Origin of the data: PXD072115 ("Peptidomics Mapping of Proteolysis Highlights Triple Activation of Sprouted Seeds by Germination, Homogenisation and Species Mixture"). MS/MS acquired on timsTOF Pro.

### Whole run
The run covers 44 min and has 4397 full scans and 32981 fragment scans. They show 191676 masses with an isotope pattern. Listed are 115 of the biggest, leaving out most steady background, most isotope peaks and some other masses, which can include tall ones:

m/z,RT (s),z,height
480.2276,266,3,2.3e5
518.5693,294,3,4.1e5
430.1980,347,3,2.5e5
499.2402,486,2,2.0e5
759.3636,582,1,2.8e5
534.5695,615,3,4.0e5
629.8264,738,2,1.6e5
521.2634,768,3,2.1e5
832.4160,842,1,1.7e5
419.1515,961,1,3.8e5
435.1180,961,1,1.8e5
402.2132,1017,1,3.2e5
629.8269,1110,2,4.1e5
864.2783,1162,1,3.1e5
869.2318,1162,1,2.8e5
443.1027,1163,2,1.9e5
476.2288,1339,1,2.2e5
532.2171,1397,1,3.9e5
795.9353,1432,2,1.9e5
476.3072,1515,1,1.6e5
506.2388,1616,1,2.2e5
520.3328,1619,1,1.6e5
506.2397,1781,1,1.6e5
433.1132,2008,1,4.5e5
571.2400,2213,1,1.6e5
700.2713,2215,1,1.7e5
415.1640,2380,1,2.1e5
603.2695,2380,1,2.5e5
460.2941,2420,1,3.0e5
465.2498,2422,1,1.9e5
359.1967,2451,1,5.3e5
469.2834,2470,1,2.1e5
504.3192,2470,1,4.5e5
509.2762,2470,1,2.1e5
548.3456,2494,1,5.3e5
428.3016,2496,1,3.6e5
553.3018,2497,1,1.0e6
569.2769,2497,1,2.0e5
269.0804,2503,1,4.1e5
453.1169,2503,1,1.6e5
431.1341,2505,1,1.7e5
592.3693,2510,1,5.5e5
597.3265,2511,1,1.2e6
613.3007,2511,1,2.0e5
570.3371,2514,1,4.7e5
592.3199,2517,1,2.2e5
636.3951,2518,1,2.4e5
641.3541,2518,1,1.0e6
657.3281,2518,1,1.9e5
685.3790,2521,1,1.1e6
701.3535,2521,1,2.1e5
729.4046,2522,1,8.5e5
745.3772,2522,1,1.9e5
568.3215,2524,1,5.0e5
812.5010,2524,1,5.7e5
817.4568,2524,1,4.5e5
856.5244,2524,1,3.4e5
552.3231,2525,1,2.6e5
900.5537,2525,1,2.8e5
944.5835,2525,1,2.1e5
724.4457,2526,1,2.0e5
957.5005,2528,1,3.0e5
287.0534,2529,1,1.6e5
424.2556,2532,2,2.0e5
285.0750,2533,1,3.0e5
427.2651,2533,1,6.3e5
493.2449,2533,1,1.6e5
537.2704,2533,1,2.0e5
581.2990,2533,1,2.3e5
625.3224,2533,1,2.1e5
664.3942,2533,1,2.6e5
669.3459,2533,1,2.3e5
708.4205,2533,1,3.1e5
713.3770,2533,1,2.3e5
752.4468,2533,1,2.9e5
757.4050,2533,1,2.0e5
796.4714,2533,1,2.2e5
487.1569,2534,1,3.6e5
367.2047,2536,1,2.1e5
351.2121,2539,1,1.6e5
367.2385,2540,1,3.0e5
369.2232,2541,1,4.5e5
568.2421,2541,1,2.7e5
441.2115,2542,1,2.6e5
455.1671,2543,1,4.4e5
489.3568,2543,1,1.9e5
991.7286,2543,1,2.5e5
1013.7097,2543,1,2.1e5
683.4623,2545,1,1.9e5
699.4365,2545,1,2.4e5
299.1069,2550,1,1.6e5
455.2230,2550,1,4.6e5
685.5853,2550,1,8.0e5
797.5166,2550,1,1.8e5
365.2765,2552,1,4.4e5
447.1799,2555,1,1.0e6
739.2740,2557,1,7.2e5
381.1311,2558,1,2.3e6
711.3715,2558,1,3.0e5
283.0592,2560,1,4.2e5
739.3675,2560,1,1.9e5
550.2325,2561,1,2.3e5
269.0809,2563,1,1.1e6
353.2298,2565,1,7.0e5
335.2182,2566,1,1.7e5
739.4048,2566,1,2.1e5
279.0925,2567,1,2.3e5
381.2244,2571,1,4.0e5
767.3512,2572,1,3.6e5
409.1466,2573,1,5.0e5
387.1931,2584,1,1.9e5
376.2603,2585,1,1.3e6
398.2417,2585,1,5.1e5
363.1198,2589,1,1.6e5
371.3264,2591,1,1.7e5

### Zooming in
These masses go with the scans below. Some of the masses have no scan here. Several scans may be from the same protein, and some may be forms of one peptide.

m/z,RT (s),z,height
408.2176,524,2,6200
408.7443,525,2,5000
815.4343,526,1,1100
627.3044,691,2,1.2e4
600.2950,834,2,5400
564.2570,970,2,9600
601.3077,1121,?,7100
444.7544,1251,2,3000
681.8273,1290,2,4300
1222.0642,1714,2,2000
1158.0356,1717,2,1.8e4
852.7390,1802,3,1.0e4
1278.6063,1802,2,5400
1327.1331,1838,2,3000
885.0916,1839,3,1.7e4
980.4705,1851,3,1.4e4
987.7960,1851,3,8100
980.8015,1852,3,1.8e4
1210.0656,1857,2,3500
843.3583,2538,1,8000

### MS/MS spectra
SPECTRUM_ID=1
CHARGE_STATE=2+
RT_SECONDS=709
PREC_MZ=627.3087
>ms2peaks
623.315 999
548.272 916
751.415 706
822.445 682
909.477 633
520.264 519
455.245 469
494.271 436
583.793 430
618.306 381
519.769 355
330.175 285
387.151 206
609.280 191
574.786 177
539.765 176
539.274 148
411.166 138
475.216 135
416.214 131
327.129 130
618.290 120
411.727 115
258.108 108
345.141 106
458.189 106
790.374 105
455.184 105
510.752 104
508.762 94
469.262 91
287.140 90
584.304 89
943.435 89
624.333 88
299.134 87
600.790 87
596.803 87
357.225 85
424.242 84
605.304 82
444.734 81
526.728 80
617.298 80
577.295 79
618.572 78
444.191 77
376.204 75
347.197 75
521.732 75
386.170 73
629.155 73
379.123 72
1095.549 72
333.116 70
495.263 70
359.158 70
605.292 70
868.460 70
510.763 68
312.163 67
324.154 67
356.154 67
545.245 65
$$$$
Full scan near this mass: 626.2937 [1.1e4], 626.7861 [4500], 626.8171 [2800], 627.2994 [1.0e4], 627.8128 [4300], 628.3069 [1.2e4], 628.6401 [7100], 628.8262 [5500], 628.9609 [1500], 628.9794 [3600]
Match: SAGESAKEFTAR (firm)
Explained peaks: internal AGE at 258.11; b4-H2O at 327.13; y3-NH3 at 330.18; b4 at 345.14; y3 at 347.20; y6++ at 376.20; y7++ at 411.73; internal ESAK at 416.21; y8++ at 455.25; y4 at 494.27; y9-H2O++ at 510.76; y9++ at 519.77; y10-H2O++ at 539.27; y10-NH3++ at 539.77; y10++ at 548.27; y11-H2O++ at 574.79; y11++ at 583.79; y5-H2O at 605.30; parent-H2O++ at 618.31; y5 at 623.32; y6 at 751.42; y7 at 822.45; y8 at 909.48; y10 at 1095.55

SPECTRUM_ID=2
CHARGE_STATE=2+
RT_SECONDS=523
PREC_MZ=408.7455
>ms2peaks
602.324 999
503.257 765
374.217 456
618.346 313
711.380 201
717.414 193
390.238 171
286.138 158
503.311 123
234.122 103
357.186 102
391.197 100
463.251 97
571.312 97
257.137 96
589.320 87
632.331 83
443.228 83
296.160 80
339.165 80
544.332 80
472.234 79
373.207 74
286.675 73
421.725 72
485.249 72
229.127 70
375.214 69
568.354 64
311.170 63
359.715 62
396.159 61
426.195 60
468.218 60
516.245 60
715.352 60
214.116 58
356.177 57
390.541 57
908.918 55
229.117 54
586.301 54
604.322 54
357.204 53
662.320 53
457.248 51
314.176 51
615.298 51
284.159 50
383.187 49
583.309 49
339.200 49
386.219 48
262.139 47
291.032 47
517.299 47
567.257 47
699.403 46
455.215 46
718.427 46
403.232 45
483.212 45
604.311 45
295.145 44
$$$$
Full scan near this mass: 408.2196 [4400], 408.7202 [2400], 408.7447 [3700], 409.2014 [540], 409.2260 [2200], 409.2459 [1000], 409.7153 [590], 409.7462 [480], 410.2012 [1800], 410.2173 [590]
Match: VVDLKDK (firm)
Explained peaks: y2 at 262.14; b3-H2O at 296.16; b3 at 314.18; y3-NH3 at 373.21; y3 at 390.24; y4 at 503.31; y5 at 618.35; y6-H2O at 699.40; y6 at 717.41

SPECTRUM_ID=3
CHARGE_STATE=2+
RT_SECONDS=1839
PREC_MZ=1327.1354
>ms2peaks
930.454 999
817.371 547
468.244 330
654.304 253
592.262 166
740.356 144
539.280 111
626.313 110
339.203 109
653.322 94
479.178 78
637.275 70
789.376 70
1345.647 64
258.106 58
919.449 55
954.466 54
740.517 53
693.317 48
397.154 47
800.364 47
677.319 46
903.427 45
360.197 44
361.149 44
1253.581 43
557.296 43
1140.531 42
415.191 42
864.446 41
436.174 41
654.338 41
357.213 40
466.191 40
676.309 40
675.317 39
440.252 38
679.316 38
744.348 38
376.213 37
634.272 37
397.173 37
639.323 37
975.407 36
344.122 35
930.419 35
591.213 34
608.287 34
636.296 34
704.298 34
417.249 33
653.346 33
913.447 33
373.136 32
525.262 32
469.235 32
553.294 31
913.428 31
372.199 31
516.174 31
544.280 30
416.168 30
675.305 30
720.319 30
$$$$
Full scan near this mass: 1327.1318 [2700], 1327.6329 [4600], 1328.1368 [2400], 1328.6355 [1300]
Match: PLQEGEYIPTSEGIGENVSNYTQK (good)
Explained peaks: internal QE at 258.11; b3 at 339.20; y3 at 376.21; internal NVSN at 415.19; internal SNYT at 466.19; b4 at 468.24; internal EGEY at 479.18; b5 at 525.26; y4 at 539.28; a6 at 626.31; b6-H2O at 636.30; b6-NH3 at 637.28; y5 at 653.32; b6 at 654.30; y6 at 740.36; a7 at 789.38; b7 at 817.37; b8-NH3 at 913.43; b8 at 930.45

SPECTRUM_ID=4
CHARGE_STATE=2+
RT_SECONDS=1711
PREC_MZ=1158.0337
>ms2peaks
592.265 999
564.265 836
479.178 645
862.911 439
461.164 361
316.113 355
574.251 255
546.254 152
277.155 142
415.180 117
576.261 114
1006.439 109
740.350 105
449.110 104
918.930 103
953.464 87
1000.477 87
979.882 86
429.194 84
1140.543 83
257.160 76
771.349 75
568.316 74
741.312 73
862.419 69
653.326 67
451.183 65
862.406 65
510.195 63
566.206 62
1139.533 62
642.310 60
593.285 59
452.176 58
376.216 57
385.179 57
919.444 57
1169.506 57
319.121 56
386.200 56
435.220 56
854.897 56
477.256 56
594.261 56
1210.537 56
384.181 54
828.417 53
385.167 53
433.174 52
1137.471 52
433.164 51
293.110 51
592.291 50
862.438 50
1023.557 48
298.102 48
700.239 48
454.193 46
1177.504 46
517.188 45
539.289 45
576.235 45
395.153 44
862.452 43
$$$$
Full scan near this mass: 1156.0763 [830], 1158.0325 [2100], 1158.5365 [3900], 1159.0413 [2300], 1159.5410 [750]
Compared with scan 3, the neutral mass is about 338.20 Da lighter. Recurring here: that scan's y3, y4, y5 and y6. Moved by the same mass: that scan's b7 to 479.18 (b4 here), b8 to 592.27 (b5 here).
Match: EGEYIPTSEGIGENVSNYTQK (firm)
Explained peaks: y2-H2O at 257.16; internal YI at 277.16; internal EY at 293.11; b3-H2O at 298.10; b3 at 316.11; y3 at 376.22; internal PTSE at 415.18; a4 at 451.18; b4-H2O at 461.16; b4 at 479.18; y4 at 539.29; a5 at 564.27; b5-H2O at 574.25; b5 at 592.27; y5 at 653.33; y6 at 740.35; y16++ at 862.41; y8 at 953.46; y18++ at 1000.48; b9 at 1006.44; y10 at 1139.53; y10 13C at 1140.54

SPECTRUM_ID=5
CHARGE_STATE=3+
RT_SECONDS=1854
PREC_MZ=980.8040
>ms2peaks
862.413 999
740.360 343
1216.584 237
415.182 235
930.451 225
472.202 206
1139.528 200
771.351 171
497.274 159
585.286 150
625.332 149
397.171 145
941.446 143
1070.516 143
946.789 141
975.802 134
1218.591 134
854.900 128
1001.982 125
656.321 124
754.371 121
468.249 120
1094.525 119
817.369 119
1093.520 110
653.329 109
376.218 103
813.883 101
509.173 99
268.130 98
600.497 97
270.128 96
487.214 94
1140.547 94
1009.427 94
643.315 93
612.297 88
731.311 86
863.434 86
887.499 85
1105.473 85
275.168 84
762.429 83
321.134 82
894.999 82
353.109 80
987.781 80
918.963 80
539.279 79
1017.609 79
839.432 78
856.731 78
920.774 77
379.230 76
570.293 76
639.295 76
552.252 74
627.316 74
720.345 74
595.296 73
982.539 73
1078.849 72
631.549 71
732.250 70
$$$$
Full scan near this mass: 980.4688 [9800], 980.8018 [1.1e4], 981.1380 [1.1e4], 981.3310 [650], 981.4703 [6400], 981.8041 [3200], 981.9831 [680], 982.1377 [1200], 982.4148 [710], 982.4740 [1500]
Match: ASQPLQEGEYIPTSEGIGENVSNYTQK isolated at M+1 (firm)
Explained peaks: y2 at 275.17; y3 at 376.22; internal PTSE at 415.18; internal PLQE at 468.25; internal PTSEG at 472.20; b5 at 497.27; y4 at 539.28; internal PTSEGI at 585.29; b6 at 625.33; y5 at 653.33; y6 at 740.36; b7 at 754.37; y15++ at 813.88; y7 at 839.43; y16++ at 862.41; y17++ at 918.96; y20++ at 1093.52; y10 at 1139.53; b11 at 1216.58

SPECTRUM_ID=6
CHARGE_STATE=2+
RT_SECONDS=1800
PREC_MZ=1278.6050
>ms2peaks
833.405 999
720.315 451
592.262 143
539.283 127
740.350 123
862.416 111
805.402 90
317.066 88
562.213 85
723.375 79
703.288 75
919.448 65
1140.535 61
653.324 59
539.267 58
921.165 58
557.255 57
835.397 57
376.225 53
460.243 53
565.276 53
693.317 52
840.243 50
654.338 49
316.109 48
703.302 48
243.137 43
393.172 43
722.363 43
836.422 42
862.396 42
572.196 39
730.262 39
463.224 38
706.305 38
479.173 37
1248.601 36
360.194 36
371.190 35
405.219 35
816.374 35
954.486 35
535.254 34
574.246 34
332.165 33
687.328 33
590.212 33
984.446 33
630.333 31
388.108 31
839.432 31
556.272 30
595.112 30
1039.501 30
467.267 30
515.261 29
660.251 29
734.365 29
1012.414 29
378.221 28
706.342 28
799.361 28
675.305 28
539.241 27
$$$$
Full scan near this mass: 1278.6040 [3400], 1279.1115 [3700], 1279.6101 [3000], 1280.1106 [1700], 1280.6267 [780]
Against scan 3, this peptide measures about 97.06 Da lighter. The peaks in common include that scan's y4, y5 and y6. Shifted by that mass: that scan's b4 to 371.19 (b3 here), b6 to 557.26 (b5 here), b7 to 720.32 (b6 here), b8 to 833.41 (b7 here).
Match: LQEGEYIPTSEGIGENVSNYTQK (good)
Explained peaks: b3 at 371.19; y3 at 376.23; internal EGEY at 479.17; b5-H2O at 539.24; y4 at 539.28; b5 at 557.26; y5 at 653.32; b6-NH3 at 703.29; b6 at 720.32; y6 at 740.35; b7-NH3 at 816.37; b7 at 833.41; y7 at 839.43; y16++ at 862.42

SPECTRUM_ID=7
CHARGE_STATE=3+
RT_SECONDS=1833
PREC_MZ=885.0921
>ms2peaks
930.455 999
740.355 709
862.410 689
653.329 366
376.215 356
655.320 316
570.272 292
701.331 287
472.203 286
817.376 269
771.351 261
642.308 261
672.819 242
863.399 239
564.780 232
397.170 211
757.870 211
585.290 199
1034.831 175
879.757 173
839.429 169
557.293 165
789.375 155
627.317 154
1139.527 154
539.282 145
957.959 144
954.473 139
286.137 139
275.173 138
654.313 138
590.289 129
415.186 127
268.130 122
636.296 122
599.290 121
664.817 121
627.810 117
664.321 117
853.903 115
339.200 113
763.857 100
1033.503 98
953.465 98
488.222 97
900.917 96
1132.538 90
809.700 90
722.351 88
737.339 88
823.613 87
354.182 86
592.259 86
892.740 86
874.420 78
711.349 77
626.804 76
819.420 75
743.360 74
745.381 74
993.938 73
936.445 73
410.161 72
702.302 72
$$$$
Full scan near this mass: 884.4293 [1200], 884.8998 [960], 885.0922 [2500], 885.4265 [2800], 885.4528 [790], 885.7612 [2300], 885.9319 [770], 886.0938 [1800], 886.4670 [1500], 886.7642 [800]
Same neutral mass as scan 3, in a different charge state and at about the same time. The peaks in common include scan 3's b3, b6, b7, b8, y3, y4, y5 and y6.
Match: PLQEGEYIPTSEGIGENVSNYTQK (firm)
Explained peaks: internal PTS-H2O at 268.13; y2 at 275.17; internal PTS at 286.14; b3 at 339.20; y3 at 376.22; internal PTSEG at 472.20; y4 at 539.28; y10++ at 570.27; internal PTSEGI at 585.29; y11++ at 626.80; b6-H2O at 636.30; y5 at 653.33; b6 at 654.31; y12++ at 655.32; y6-H2O at 722.35; y6 at 740.36; a7 at 789.38; b7 at 817.38; y7 at 839.43; y16-NH3++ at 853.90; y16++ at 862.41; b8 at 930.46; y8-NH3 at 936.45; y8 at 953.47; y10 at 1139.53

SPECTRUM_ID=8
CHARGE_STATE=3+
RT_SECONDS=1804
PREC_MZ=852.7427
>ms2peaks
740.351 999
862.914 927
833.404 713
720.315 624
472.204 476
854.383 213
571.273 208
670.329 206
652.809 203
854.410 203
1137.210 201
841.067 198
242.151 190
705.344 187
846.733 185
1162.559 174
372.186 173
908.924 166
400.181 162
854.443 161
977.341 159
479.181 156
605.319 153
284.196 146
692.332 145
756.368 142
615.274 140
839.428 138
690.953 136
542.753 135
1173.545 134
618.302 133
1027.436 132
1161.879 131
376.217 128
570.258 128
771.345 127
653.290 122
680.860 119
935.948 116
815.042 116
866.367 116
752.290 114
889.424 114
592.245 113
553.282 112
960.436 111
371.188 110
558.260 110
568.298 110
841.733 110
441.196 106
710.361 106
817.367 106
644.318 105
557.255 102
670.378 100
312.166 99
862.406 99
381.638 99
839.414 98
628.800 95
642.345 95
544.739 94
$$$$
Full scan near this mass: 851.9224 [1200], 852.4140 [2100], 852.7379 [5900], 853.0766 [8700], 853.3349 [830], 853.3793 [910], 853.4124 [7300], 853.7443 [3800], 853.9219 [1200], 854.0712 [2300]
The same neutral mass as scan 6, in a different charge state and at about the same time. Shared peaks include that scan's b3, b5, b6, b7, y3, y6, y7 and y16++.
Match: LQEGEYIPTSEGIGENVSNYTQK (good)
Explained peaks: b2 at 242.15; b3 at 371.19; y3 at 376.22; internal GENV at 400.18; internal PTSEG at 472.20; b5 at 557.26; y11-NH3++ at 618.30; b6 at 720.32; y6 at 740.35; y22+++ at 815.04; b7 at 833.40; y7 at 839.43; parent-H2O+++ at 846.73; y16++ at 862.41

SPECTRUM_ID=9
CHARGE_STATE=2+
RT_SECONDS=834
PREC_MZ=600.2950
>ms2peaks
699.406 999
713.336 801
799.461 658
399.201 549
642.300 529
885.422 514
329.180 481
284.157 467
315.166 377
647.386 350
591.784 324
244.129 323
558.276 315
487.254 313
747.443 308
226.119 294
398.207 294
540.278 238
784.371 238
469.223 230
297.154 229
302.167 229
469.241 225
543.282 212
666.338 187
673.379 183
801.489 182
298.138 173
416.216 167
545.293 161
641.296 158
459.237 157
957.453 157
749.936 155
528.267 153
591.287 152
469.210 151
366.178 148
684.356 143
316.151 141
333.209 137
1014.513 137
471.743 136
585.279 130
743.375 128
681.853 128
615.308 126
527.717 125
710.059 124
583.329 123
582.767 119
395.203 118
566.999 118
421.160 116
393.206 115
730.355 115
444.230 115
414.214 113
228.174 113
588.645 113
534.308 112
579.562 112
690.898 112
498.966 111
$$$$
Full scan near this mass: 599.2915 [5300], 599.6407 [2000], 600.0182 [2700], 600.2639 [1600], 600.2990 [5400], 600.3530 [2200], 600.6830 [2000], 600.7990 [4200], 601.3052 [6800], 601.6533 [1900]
Match: DKATAAGWTAAH (firm)
Explained peaks: b2-H2O at 226.12; b2 at 244.13; b3-H2O at 297.15; b3-NH3 at 298.14; b3 at 315.17; b4-H2O at 398.21; y4 at 399.20; b4 at 416.22; b5-H2O at 469.24; b5 at 487.25; b6-H2O at 540.28; y5 at 585.28; parent-H2O++ at 591.29; parent-NH3++ at 591.78; b7 at 615.31; y6 at 642.30; y7 at 713.34; y8 at 784.37; y9 at 885.42

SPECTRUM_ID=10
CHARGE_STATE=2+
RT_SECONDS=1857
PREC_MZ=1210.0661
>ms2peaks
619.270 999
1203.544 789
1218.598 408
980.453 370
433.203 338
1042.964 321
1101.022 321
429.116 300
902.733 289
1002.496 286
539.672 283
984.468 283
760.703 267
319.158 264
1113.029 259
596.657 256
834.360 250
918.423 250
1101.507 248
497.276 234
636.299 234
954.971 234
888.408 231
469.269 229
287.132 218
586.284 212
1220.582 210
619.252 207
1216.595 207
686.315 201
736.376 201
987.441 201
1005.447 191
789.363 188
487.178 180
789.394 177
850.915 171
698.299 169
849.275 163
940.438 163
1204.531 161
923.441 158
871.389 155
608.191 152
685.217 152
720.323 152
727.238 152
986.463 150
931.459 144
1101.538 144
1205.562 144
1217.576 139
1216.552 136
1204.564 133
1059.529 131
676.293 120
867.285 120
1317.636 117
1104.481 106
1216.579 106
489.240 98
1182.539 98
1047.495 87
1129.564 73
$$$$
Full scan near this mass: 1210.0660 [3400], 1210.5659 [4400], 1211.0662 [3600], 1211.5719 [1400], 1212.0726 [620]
Match: ASQPLQEGEYIPTSEGIGENVSN (good)
Explained peaks: b3 at 287.13; y3 at 319.16; y4 at 433.20; b5 at 497.28; y6 at 619.27; b7-H2O at 736.38; y8 at 789.36; y9 at 918.42; b9 at 940.44; y10-H2O at 987.44; y10 at 1005.45; y12 at 1203.54; b11 at 1216.58; b11 13C at 1217.58

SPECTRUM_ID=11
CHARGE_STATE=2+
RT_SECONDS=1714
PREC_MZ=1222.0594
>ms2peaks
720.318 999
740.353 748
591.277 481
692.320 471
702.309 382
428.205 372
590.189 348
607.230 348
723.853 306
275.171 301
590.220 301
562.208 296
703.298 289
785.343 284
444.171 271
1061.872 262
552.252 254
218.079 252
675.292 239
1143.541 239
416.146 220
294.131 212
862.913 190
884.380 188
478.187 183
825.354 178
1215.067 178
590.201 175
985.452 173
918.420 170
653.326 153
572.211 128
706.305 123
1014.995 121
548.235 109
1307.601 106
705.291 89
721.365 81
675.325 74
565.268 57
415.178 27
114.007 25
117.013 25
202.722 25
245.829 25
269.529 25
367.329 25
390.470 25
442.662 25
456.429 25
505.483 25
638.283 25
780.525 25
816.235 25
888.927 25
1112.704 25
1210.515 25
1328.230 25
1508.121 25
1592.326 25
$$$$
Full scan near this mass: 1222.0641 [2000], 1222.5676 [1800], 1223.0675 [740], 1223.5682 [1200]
Against scan 6, the neutral mass is about 113.09 Da lighter. Shared peaks include that scan's y5 and y6. Shifted by that mass: that scan's b5 to 444.17 (b4 here), b6 to 607.23 (b5 here), b7 to 720.32 (b6 here).
Match: QEGEYIPTSEGIGENVSNYTQK (good)
Explained peaks: y2 at 275.17; internal PTSE at 415.18; b4 at 444.17; b5-NH3 at 590.20; b5 at 607.23; y5 at 653.33; a6 at 692.32; b6-H2O at 702.31; b6-NH3 at 703.30; b6 at 720.32; y6 at 740.35; b8 at 918.42

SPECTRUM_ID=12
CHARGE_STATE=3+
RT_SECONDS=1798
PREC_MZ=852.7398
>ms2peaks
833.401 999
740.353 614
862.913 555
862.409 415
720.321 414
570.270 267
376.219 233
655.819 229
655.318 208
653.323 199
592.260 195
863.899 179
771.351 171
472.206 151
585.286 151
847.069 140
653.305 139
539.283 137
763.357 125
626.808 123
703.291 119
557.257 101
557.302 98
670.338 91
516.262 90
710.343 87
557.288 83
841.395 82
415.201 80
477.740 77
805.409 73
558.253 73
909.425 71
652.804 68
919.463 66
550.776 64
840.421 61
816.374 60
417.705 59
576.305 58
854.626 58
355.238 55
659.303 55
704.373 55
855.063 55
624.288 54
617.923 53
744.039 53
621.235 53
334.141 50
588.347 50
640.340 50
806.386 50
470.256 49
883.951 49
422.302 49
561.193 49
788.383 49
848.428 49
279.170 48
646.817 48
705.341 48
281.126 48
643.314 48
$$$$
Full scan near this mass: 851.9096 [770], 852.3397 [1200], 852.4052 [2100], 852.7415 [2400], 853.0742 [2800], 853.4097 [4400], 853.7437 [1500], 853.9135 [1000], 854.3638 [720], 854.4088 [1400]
The same neutral mass as scan 6, at another charge and at about the same time. Recurring here: that scan's b5, b6, b7, y3, y4, y5, y6 and y16++.
Match: LQEGEYIPTSEGIGENVSNYTQK (firm)
Explained peaks: y3 at 376.22; internal PTSEG at 472.21; y4 at 539.28; b5 at 557.26; y10++ at 570.27; internal PTSEGI at 585.29; y11++ at 626.81; y12-NH3++ at 646.82; y5 at 653.32; y12++ at 655.32; y12++ 13C at 655.82; b6-NH3 at 703.29; b6 at 720.32; y6 at 740.35; y14++ at 763.36; a7 at 805.41; b7-NH3 at 816.37; b7 at 833.40; parent-NH3+++ at 847.07; y16++ at 862.41; y16++ 13C at 862.91

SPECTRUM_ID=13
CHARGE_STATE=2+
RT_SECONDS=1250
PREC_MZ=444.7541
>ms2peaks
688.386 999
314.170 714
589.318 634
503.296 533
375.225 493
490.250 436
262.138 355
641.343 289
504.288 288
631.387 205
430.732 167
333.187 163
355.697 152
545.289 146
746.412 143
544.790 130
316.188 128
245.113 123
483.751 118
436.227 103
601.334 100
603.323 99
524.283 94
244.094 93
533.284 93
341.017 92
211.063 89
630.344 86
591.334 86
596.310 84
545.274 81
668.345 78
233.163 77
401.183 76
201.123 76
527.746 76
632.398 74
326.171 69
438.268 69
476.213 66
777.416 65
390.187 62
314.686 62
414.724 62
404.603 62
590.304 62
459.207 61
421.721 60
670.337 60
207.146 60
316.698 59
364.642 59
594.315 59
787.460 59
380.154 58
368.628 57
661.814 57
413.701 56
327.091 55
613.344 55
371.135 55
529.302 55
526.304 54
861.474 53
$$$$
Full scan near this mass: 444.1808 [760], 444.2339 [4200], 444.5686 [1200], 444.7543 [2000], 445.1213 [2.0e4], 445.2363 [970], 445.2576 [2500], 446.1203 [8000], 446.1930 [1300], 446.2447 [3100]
Match: TVVVDLKD (firm)
Explained peaks: b2 at 201.12; y2-NH3 at 245.11; y2 at 262.14; internal VVD at 314.17; y3 at 375.23; y4 at 490.25; y5 at 589.32; y6 at 688.39; y7 at 787.46

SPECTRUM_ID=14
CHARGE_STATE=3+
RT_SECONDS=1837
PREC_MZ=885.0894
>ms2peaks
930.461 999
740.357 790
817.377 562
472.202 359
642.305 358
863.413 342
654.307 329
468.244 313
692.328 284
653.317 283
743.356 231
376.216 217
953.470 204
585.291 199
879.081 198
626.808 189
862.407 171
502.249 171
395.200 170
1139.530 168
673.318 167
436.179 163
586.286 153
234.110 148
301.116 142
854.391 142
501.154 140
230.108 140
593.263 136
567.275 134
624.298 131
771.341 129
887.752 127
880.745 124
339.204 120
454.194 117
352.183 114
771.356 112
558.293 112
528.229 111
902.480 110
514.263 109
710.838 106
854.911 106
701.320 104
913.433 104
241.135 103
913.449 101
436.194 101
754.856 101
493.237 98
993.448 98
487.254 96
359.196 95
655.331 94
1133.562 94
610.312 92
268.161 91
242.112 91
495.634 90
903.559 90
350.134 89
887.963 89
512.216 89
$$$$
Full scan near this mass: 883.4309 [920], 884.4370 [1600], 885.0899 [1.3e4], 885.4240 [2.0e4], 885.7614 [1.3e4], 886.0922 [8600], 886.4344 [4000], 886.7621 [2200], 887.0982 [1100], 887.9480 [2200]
Same precursor as scan 7 and at about the same time. Recurring here: that scan's y3, y5, y6, y8, y10, y11++, y12++ and y16++.
Match: PLQEGEYIPTSEGIGENVSNYTQK (firm)
Explained peaks: internal GEN at 301.12; b3 at 339.20; internal GEY at 350.13; y3-NH3 at 359.20; y3 at 376.22; b4 at 468.24; internal PTSEG at 472.20; y11++ at 626.81; y5 at 653.32; b6 at 654.31; y12++ at 655.33; y13-H2O++ at 710.84; y6 at 740.36; y14-NH3++ at 754.86; b7 at 817.38; y16++ at 862.41; parent-H2O+++ at 879.08; b8-NH3 at 913.43; b8 at 930.46; y8 at 953.47; y10 at 1139.53

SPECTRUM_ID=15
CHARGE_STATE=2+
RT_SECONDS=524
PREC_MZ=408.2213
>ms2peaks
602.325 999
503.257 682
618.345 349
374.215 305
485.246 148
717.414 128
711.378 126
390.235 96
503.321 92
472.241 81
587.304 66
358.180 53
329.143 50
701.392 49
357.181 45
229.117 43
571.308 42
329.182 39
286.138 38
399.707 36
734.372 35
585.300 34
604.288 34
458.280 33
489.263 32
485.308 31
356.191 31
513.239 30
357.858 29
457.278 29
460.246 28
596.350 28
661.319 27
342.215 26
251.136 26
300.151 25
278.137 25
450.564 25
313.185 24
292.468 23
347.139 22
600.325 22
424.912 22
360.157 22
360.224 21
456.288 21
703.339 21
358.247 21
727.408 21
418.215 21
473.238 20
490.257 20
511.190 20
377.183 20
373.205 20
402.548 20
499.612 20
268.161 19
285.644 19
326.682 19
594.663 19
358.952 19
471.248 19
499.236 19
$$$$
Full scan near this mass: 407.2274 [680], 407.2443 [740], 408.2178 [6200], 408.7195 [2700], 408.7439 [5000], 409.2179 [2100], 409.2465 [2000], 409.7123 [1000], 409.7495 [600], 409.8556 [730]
Match: NVVEGAAR (firm)
Explained peaks: internal VE at 229.12; internal VEG at 286.14; b3 at 313.19; internal EGAA at 329.14; y4 at 374.22; parent-NH3++ at 399.71; y5-H2O at 485.25; y5 at 503.26; y6-NH3 at 585.30; y6 at 602.33; y7 at 701.39

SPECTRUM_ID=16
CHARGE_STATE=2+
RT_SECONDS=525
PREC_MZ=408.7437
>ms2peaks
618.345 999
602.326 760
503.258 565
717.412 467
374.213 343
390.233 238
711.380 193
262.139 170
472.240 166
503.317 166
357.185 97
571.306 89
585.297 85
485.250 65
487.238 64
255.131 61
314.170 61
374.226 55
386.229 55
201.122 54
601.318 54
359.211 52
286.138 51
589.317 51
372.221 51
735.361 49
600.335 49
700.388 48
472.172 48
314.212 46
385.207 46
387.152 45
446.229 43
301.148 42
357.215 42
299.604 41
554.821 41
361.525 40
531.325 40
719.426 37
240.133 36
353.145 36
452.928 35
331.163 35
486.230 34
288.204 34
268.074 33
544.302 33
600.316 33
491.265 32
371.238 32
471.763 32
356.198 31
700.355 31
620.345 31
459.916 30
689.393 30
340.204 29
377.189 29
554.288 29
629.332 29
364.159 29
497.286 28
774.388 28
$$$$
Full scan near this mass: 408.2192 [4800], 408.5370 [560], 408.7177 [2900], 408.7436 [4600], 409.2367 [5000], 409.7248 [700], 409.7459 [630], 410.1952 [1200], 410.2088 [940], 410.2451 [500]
Same precursor as scan 2 and at about the same time. Recurring here: scan 2's b3, y2, y3, y4, y5 and y6.
Match: VVDLKDK (firm)
Explained peaks: y2 at 262.14; b3 at 314.17; internal DLK at 357.22; y6++ at 359.21; y3-H2O at 372.22; y3 at 390.23; internal DLKD at 472.24; y4 at 503.32; y5-H2O at 600.34; y5-NH3 at 601.32; y5 at 618.35; y6-NH3 at 700.39; y6 at 717.41

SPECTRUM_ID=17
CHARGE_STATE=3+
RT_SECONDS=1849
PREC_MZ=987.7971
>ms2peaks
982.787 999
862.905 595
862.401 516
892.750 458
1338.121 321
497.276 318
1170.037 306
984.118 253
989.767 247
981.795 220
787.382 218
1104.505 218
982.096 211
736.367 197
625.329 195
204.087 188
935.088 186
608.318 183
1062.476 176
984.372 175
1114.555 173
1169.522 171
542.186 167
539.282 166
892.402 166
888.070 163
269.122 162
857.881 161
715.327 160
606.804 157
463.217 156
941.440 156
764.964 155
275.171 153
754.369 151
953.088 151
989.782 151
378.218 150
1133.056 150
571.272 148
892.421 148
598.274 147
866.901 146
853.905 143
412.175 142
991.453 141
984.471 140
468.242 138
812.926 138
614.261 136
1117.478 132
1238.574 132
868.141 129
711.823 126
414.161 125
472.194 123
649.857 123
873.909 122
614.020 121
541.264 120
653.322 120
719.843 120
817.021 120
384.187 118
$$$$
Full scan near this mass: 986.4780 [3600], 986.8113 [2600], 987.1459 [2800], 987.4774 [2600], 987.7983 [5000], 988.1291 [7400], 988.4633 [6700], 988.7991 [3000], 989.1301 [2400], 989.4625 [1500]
Match: ASQPLQEGEYIPTSEGIGENVSNYTQK plus a sodium ion in place of a proton (+21.982 Da), site not determined (tentative)
Explained peaks: b3-H2O at 269.12; y2 at 275.17; b4 at 384.19; internal PLQE at 468.24; b5 at 497.28; y4 at 539.28; b6 at 625.33; y5 at 653.32; y13++ at 719.84; b7-H2O at 736.37; b7 at 754.37; y16++ at 862.40; y16++ 13C at 862.91; y24+++ at 892.42; y24+++ 13C at 892.75; parent-H2O+++ at 981.80; y20++ at 1104.51; b11 at 1238.57; y24++ at 1338.12

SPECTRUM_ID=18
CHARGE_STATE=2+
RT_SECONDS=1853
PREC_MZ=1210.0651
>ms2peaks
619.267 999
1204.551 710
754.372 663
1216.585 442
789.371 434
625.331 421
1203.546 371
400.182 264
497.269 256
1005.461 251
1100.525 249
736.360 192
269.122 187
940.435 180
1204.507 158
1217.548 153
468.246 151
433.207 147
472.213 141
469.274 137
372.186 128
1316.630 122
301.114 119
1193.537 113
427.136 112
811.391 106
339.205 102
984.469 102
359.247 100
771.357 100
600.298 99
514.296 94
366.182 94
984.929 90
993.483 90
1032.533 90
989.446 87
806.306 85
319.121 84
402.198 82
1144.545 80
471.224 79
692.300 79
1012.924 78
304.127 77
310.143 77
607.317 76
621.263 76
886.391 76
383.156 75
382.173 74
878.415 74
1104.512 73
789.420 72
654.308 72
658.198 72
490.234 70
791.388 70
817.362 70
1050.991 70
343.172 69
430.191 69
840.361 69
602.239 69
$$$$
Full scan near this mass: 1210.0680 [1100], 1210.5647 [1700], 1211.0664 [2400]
The same precursor as scan 10 and at about the same time. Recurring here: scan 10's b5, b9, b11, y4, y6, y8 and y12.
Match: ASQPLQEGEYIPTSEGIGENVSN (firm)
Explained peaks: b3-H2O at 269.12; internal GEN at 301.11; internal QPL at 339.21; internal GENV at 400.18; internal ENVS at 430.19; y4 at 433.21; internal PLQE at 468.25; a5 at 469.27; b5 at 497.27; y6-NH3 at 602.24; b6-H2O at 607.32; y6 at 619.27; b6 at 625.33; internal PLQEGE at 654.31; b7-H2O at 736.36; b7 at 754.37; y8-H2O at 771.36; y8 at 789.37; b8 at 811.39; b9 at 940.44; y12 at 1203.55; b11 at 1216.59; y13 at 1316.63

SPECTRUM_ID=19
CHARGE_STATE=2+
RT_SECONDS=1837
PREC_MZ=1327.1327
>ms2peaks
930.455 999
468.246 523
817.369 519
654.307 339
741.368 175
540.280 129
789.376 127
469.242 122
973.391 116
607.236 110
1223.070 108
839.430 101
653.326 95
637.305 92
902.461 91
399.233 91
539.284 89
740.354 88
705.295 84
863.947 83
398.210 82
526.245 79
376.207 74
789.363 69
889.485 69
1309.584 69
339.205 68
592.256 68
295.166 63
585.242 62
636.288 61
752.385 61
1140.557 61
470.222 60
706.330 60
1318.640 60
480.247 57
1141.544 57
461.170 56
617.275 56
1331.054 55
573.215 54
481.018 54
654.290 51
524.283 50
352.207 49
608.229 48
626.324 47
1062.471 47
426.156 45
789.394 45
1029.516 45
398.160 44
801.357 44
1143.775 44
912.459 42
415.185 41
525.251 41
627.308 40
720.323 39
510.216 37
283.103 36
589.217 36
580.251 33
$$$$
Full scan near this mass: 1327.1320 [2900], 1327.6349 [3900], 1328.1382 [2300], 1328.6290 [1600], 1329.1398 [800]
The same neutral mass as scan 7, at another charge and at about the same time. Shared peaks include that scan's b3, b6, b7, b8, y4, y5, y6 and y7.
Match: PLQEGEYIPTSEGIGENVSNYTQK (good)
Explained peaks: b3 at 339.21; internal PTSE at 415.19; b4 at 468.25; y4 at 539.28; b6-H2O at 636.29; y5 at 653.33; b6 at 654.31; y6 at 740.35; a7 at 789.38; b7 at 817.37; y7 at 839.43; a8 at 902.46; b8-H2O at 912.46; b8 at 930.46; parent-NH3++ at 1318.64

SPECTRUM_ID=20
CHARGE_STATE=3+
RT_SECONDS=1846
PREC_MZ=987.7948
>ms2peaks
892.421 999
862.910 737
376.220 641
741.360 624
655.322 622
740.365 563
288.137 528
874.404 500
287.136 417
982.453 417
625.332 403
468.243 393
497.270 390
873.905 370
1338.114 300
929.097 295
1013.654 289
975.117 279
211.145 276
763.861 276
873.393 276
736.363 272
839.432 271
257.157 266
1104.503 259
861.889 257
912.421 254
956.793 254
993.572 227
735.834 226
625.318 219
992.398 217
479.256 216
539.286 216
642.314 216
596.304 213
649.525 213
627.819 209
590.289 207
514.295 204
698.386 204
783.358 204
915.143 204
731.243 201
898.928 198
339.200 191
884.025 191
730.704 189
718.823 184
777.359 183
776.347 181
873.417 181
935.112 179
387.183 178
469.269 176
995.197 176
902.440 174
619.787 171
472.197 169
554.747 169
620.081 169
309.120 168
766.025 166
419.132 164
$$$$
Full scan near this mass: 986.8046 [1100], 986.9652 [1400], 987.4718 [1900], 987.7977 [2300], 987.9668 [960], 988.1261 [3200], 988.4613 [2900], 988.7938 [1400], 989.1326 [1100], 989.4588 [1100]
Match: ASQPLQEGEYIPTSEGIGENVSNYTQK with a sodium ion in place of a proton (+21.982 Da); the site is not settled (tentative)
Explained peaks: b3 at 287.14; y3 at 376.22; internal PLQE at 468.24; b5-H2O at 479.26; b5 at 497.27; y4 at 539.29; b6 at 625.33; y12++ at 655.32; b7-H2O at 736.36; y6 at 740.37; y7 at 839.43; y24+++ at 892.42; y25+++ at 935.11; y20++ at 1104.50; y24++ at 1338.11

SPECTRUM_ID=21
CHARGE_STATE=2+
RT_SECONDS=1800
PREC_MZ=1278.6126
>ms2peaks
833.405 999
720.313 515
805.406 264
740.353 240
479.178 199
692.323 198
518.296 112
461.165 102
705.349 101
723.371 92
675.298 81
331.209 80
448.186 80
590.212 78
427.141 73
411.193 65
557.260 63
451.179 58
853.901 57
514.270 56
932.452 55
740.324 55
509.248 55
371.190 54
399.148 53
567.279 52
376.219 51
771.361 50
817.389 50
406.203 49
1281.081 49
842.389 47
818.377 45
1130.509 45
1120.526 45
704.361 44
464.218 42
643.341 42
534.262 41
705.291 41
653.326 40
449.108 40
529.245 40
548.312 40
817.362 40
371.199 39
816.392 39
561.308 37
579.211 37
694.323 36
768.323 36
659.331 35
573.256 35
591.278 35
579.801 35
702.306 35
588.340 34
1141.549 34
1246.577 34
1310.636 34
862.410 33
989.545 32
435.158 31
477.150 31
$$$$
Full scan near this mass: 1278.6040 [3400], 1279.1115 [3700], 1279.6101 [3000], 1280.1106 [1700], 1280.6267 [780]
Same neutral mass as scan 8, in a different charge state and at about the same time. The peaks in common include that scan's b3, b5, b6, b7, y3, y6 and y16++.
Match: LQEGEYIPTSEGIGENVSNYTQK (good)
Explained peaks: b3 at 371.19; y3 at 376.22; b4-NH3 at 411.19; internal EGEY at 479.18; b5 at 557.26; y5 at 653.33; a6 at 692.32; b6-H2O at 702.31; b6 at 720.31; y6 at 740.35; a7 at 805.41; b7-NH3 at 816.39; b7 at 833.41; y16-NH3++ at 853.90; y16++ at 862.41

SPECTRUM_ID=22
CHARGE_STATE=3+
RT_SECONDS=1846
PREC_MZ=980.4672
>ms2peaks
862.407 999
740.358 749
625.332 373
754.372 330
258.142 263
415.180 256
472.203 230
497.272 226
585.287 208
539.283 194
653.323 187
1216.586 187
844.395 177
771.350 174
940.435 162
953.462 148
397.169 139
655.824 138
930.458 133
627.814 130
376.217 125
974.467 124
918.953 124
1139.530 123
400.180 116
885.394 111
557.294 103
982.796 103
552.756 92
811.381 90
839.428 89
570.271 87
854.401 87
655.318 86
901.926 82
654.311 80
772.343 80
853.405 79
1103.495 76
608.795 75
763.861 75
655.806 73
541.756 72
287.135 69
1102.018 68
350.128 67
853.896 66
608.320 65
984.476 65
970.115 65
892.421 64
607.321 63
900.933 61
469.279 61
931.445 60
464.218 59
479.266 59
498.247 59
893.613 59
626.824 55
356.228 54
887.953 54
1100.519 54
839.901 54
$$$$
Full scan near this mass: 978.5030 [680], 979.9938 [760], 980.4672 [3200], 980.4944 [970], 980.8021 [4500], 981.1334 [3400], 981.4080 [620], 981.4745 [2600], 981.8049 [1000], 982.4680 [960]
Relative to scan 3, this peptide measures about 286.12 Da heavier. Recurring here: that scan's y3, y4, y5 and y6. Shifted by that mass: scan 3's b3 to 625.33 (b6 here), b4 to 754.37 (b7 here), b5 to 811.38 (b8 here), b6 to 940.44 (b9 here), b7 to 1103.50 (b10 here).
Match: ASQPLQEGEYIPTSEGIGENVSNYTQK (firm)
Explained peaks: y2-NH3 at 258.14; b3 at 287.14; y3 at 376.22; internal GENV at 400.18; internal PTSE at 415.18; a5 at 469.28; internal PTSEG at 472.20; b5-H2O at 479.27; b5 at 497.27; y4 at 539.28; y9++ at 541.76; y10++ at 570.27; internal PTSEGI at 585.29; b6-H2O at 607.32; b6 at 625.33; y5 at 653.32; internal PLQEGE at 654.31; y12++ at 655.32; y12++ 13C at 655.82; y6 at 740.36; b7 at 754.37; b8 at 811.38; y7 at 839.43; y16-H2O++ at 853.41; y16-NH3++ at 853.90; y16-NH3++ 13C at 854.40; y16++ at 862.41; y17++ at 918.95; b9 at 940.44; y8 at 953.46; parent-H2O+++ at 974.47; b10 at 1103.50; y10 at 1139.53; b11 at 1216.59

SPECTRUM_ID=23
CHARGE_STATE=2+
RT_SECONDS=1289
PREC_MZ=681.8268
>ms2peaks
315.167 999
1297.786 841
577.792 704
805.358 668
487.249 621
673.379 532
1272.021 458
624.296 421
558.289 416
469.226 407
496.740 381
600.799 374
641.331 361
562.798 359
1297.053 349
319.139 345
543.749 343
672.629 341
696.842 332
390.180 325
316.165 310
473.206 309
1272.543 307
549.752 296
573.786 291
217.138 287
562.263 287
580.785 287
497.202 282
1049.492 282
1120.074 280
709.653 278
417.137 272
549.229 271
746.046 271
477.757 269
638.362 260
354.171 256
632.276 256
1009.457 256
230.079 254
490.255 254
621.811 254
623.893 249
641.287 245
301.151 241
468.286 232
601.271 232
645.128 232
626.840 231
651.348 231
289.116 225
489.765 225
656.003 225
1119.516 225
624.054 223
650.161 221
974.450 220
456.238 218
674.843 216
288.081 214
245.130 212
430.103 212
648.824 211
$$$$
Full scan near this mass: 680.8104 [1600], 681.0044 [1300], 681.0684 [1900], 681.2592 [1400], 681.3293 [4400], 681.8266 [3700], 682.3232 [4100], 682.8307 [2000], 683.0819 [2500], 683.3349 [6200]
Relative to scan 9, the neutral mass is about 163.06 Da heavier. The peaks in common include scan 9's b3 and b5. Shifted by that mass: scan 9's y4 to 562.26 (y5 here), y6 to 805.36 (y7 here).
Match: DKATAAGWTAAHY (firm)
Explained peaks: b3 at 315.17; y2 at 319.14; y3 at 390.18; b5 at 487.25; b6 at 558.29; y5 at 562.26; y7 at 805.36; y11 at 1119.52

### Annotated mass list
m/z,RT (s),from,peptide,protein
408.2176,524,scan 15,NVVEGAAR,Seed biotin-containing protein SBP65 (A0A1S2XET4)
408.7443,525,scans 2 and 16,VVDLKDK,Seed biotin-containing protein SBP65 (A0A1S2XET4)
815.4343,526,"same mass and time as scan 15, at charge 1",NVVEGAAR,Seed biotin-containing protein SBP65 (A0A1S2XET4)
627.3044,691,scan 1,SAGESAKEFTAR,Seed biotin-containing protein SBP65 (A0A1S2XET4)
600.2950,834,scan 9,DKATAAGWTAAH,Seed biotin-containing protein SBP65 (A0A1S2XET4)
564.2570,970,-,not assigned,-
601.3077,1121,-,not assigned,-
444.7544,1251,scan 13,TVVVDLKD,Seed biotin-containing protein SBP65 (A0A1S2XET4)
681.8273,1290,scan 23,DKATAAGWTAAHY,Seed biotin-containing protein SBP65 (A0A1S2XET4)
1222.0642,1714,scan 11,QEGEYIPTSEGIGENVSNYTQK,Seed biotin-containing protein SBP65 (A0A1S2XET4)
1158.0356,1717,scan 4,EGEYIPTSEGIGENVSNYTQK,Seed biotin-containing protein SBP65 (A0A1S2XET4)
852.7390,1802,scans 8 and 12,LQEGEYIPTSEGIGENVSNYTQK,Seed biotin-containing protein SBP65 (A0A1S2XET4)
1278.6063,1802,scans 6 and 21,LQEGEYIPTSEGIGENVSNYTQK,Seed biotin-containing protein SBP65 (A0A1S2XET4)
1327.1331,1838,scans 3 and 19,PLQEGEYIPTSEGIGENVSNYTQK,Seed biotin-containing protein SBP65 (A0A1S2XET4)
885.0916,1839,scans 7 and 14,PLQEGEYIPTSEGIGENVSNYTQK,Seed biotin-containing protein SBP65 (A0A1S2XET4)
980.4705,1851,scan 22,ASQPLQEGEYIPTSEGIGENVSNYTQK,Seed biotin-containing protein SBP65 (A0A1S2XET4)
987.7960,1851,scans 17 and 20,ASQPLQEGEYIPTSEGIGENVSNYTQK + a sodium ion in place of a proton (+21.982 Da) (site open) (only a guess),"Seed biotin-containing protein SBP65 (A0A1S2XET4), if the peptide is right"
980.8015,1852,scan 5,ASQPLQEGEYIPTSEGIGENVSNYTQK isolated at M+1,Seed biotin-containing protein SBP65 (A0A1S2XET4)
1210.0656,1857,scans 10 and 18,ASQPLQEGEYIPTSEGIGENVSN,Seed biotin-containing protein SBP65 (A0A1S2XET4)
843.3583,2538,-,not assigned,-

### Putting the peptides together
- Scans 1, 2, 3, 4, 5, 6, 7, 8, 9, 10, 11, 12, 13, 14, 15, 16, 18, 19, 21, 22 and 23: 12 peptides of Seed biotin-containing protein SBP65 (LOC101504303, A0A1S2XET4). These scans cover residues 353-372, 386-393, 416-427 and 441-467 of its 667 residues. Scans 17 and 20 may belong here too.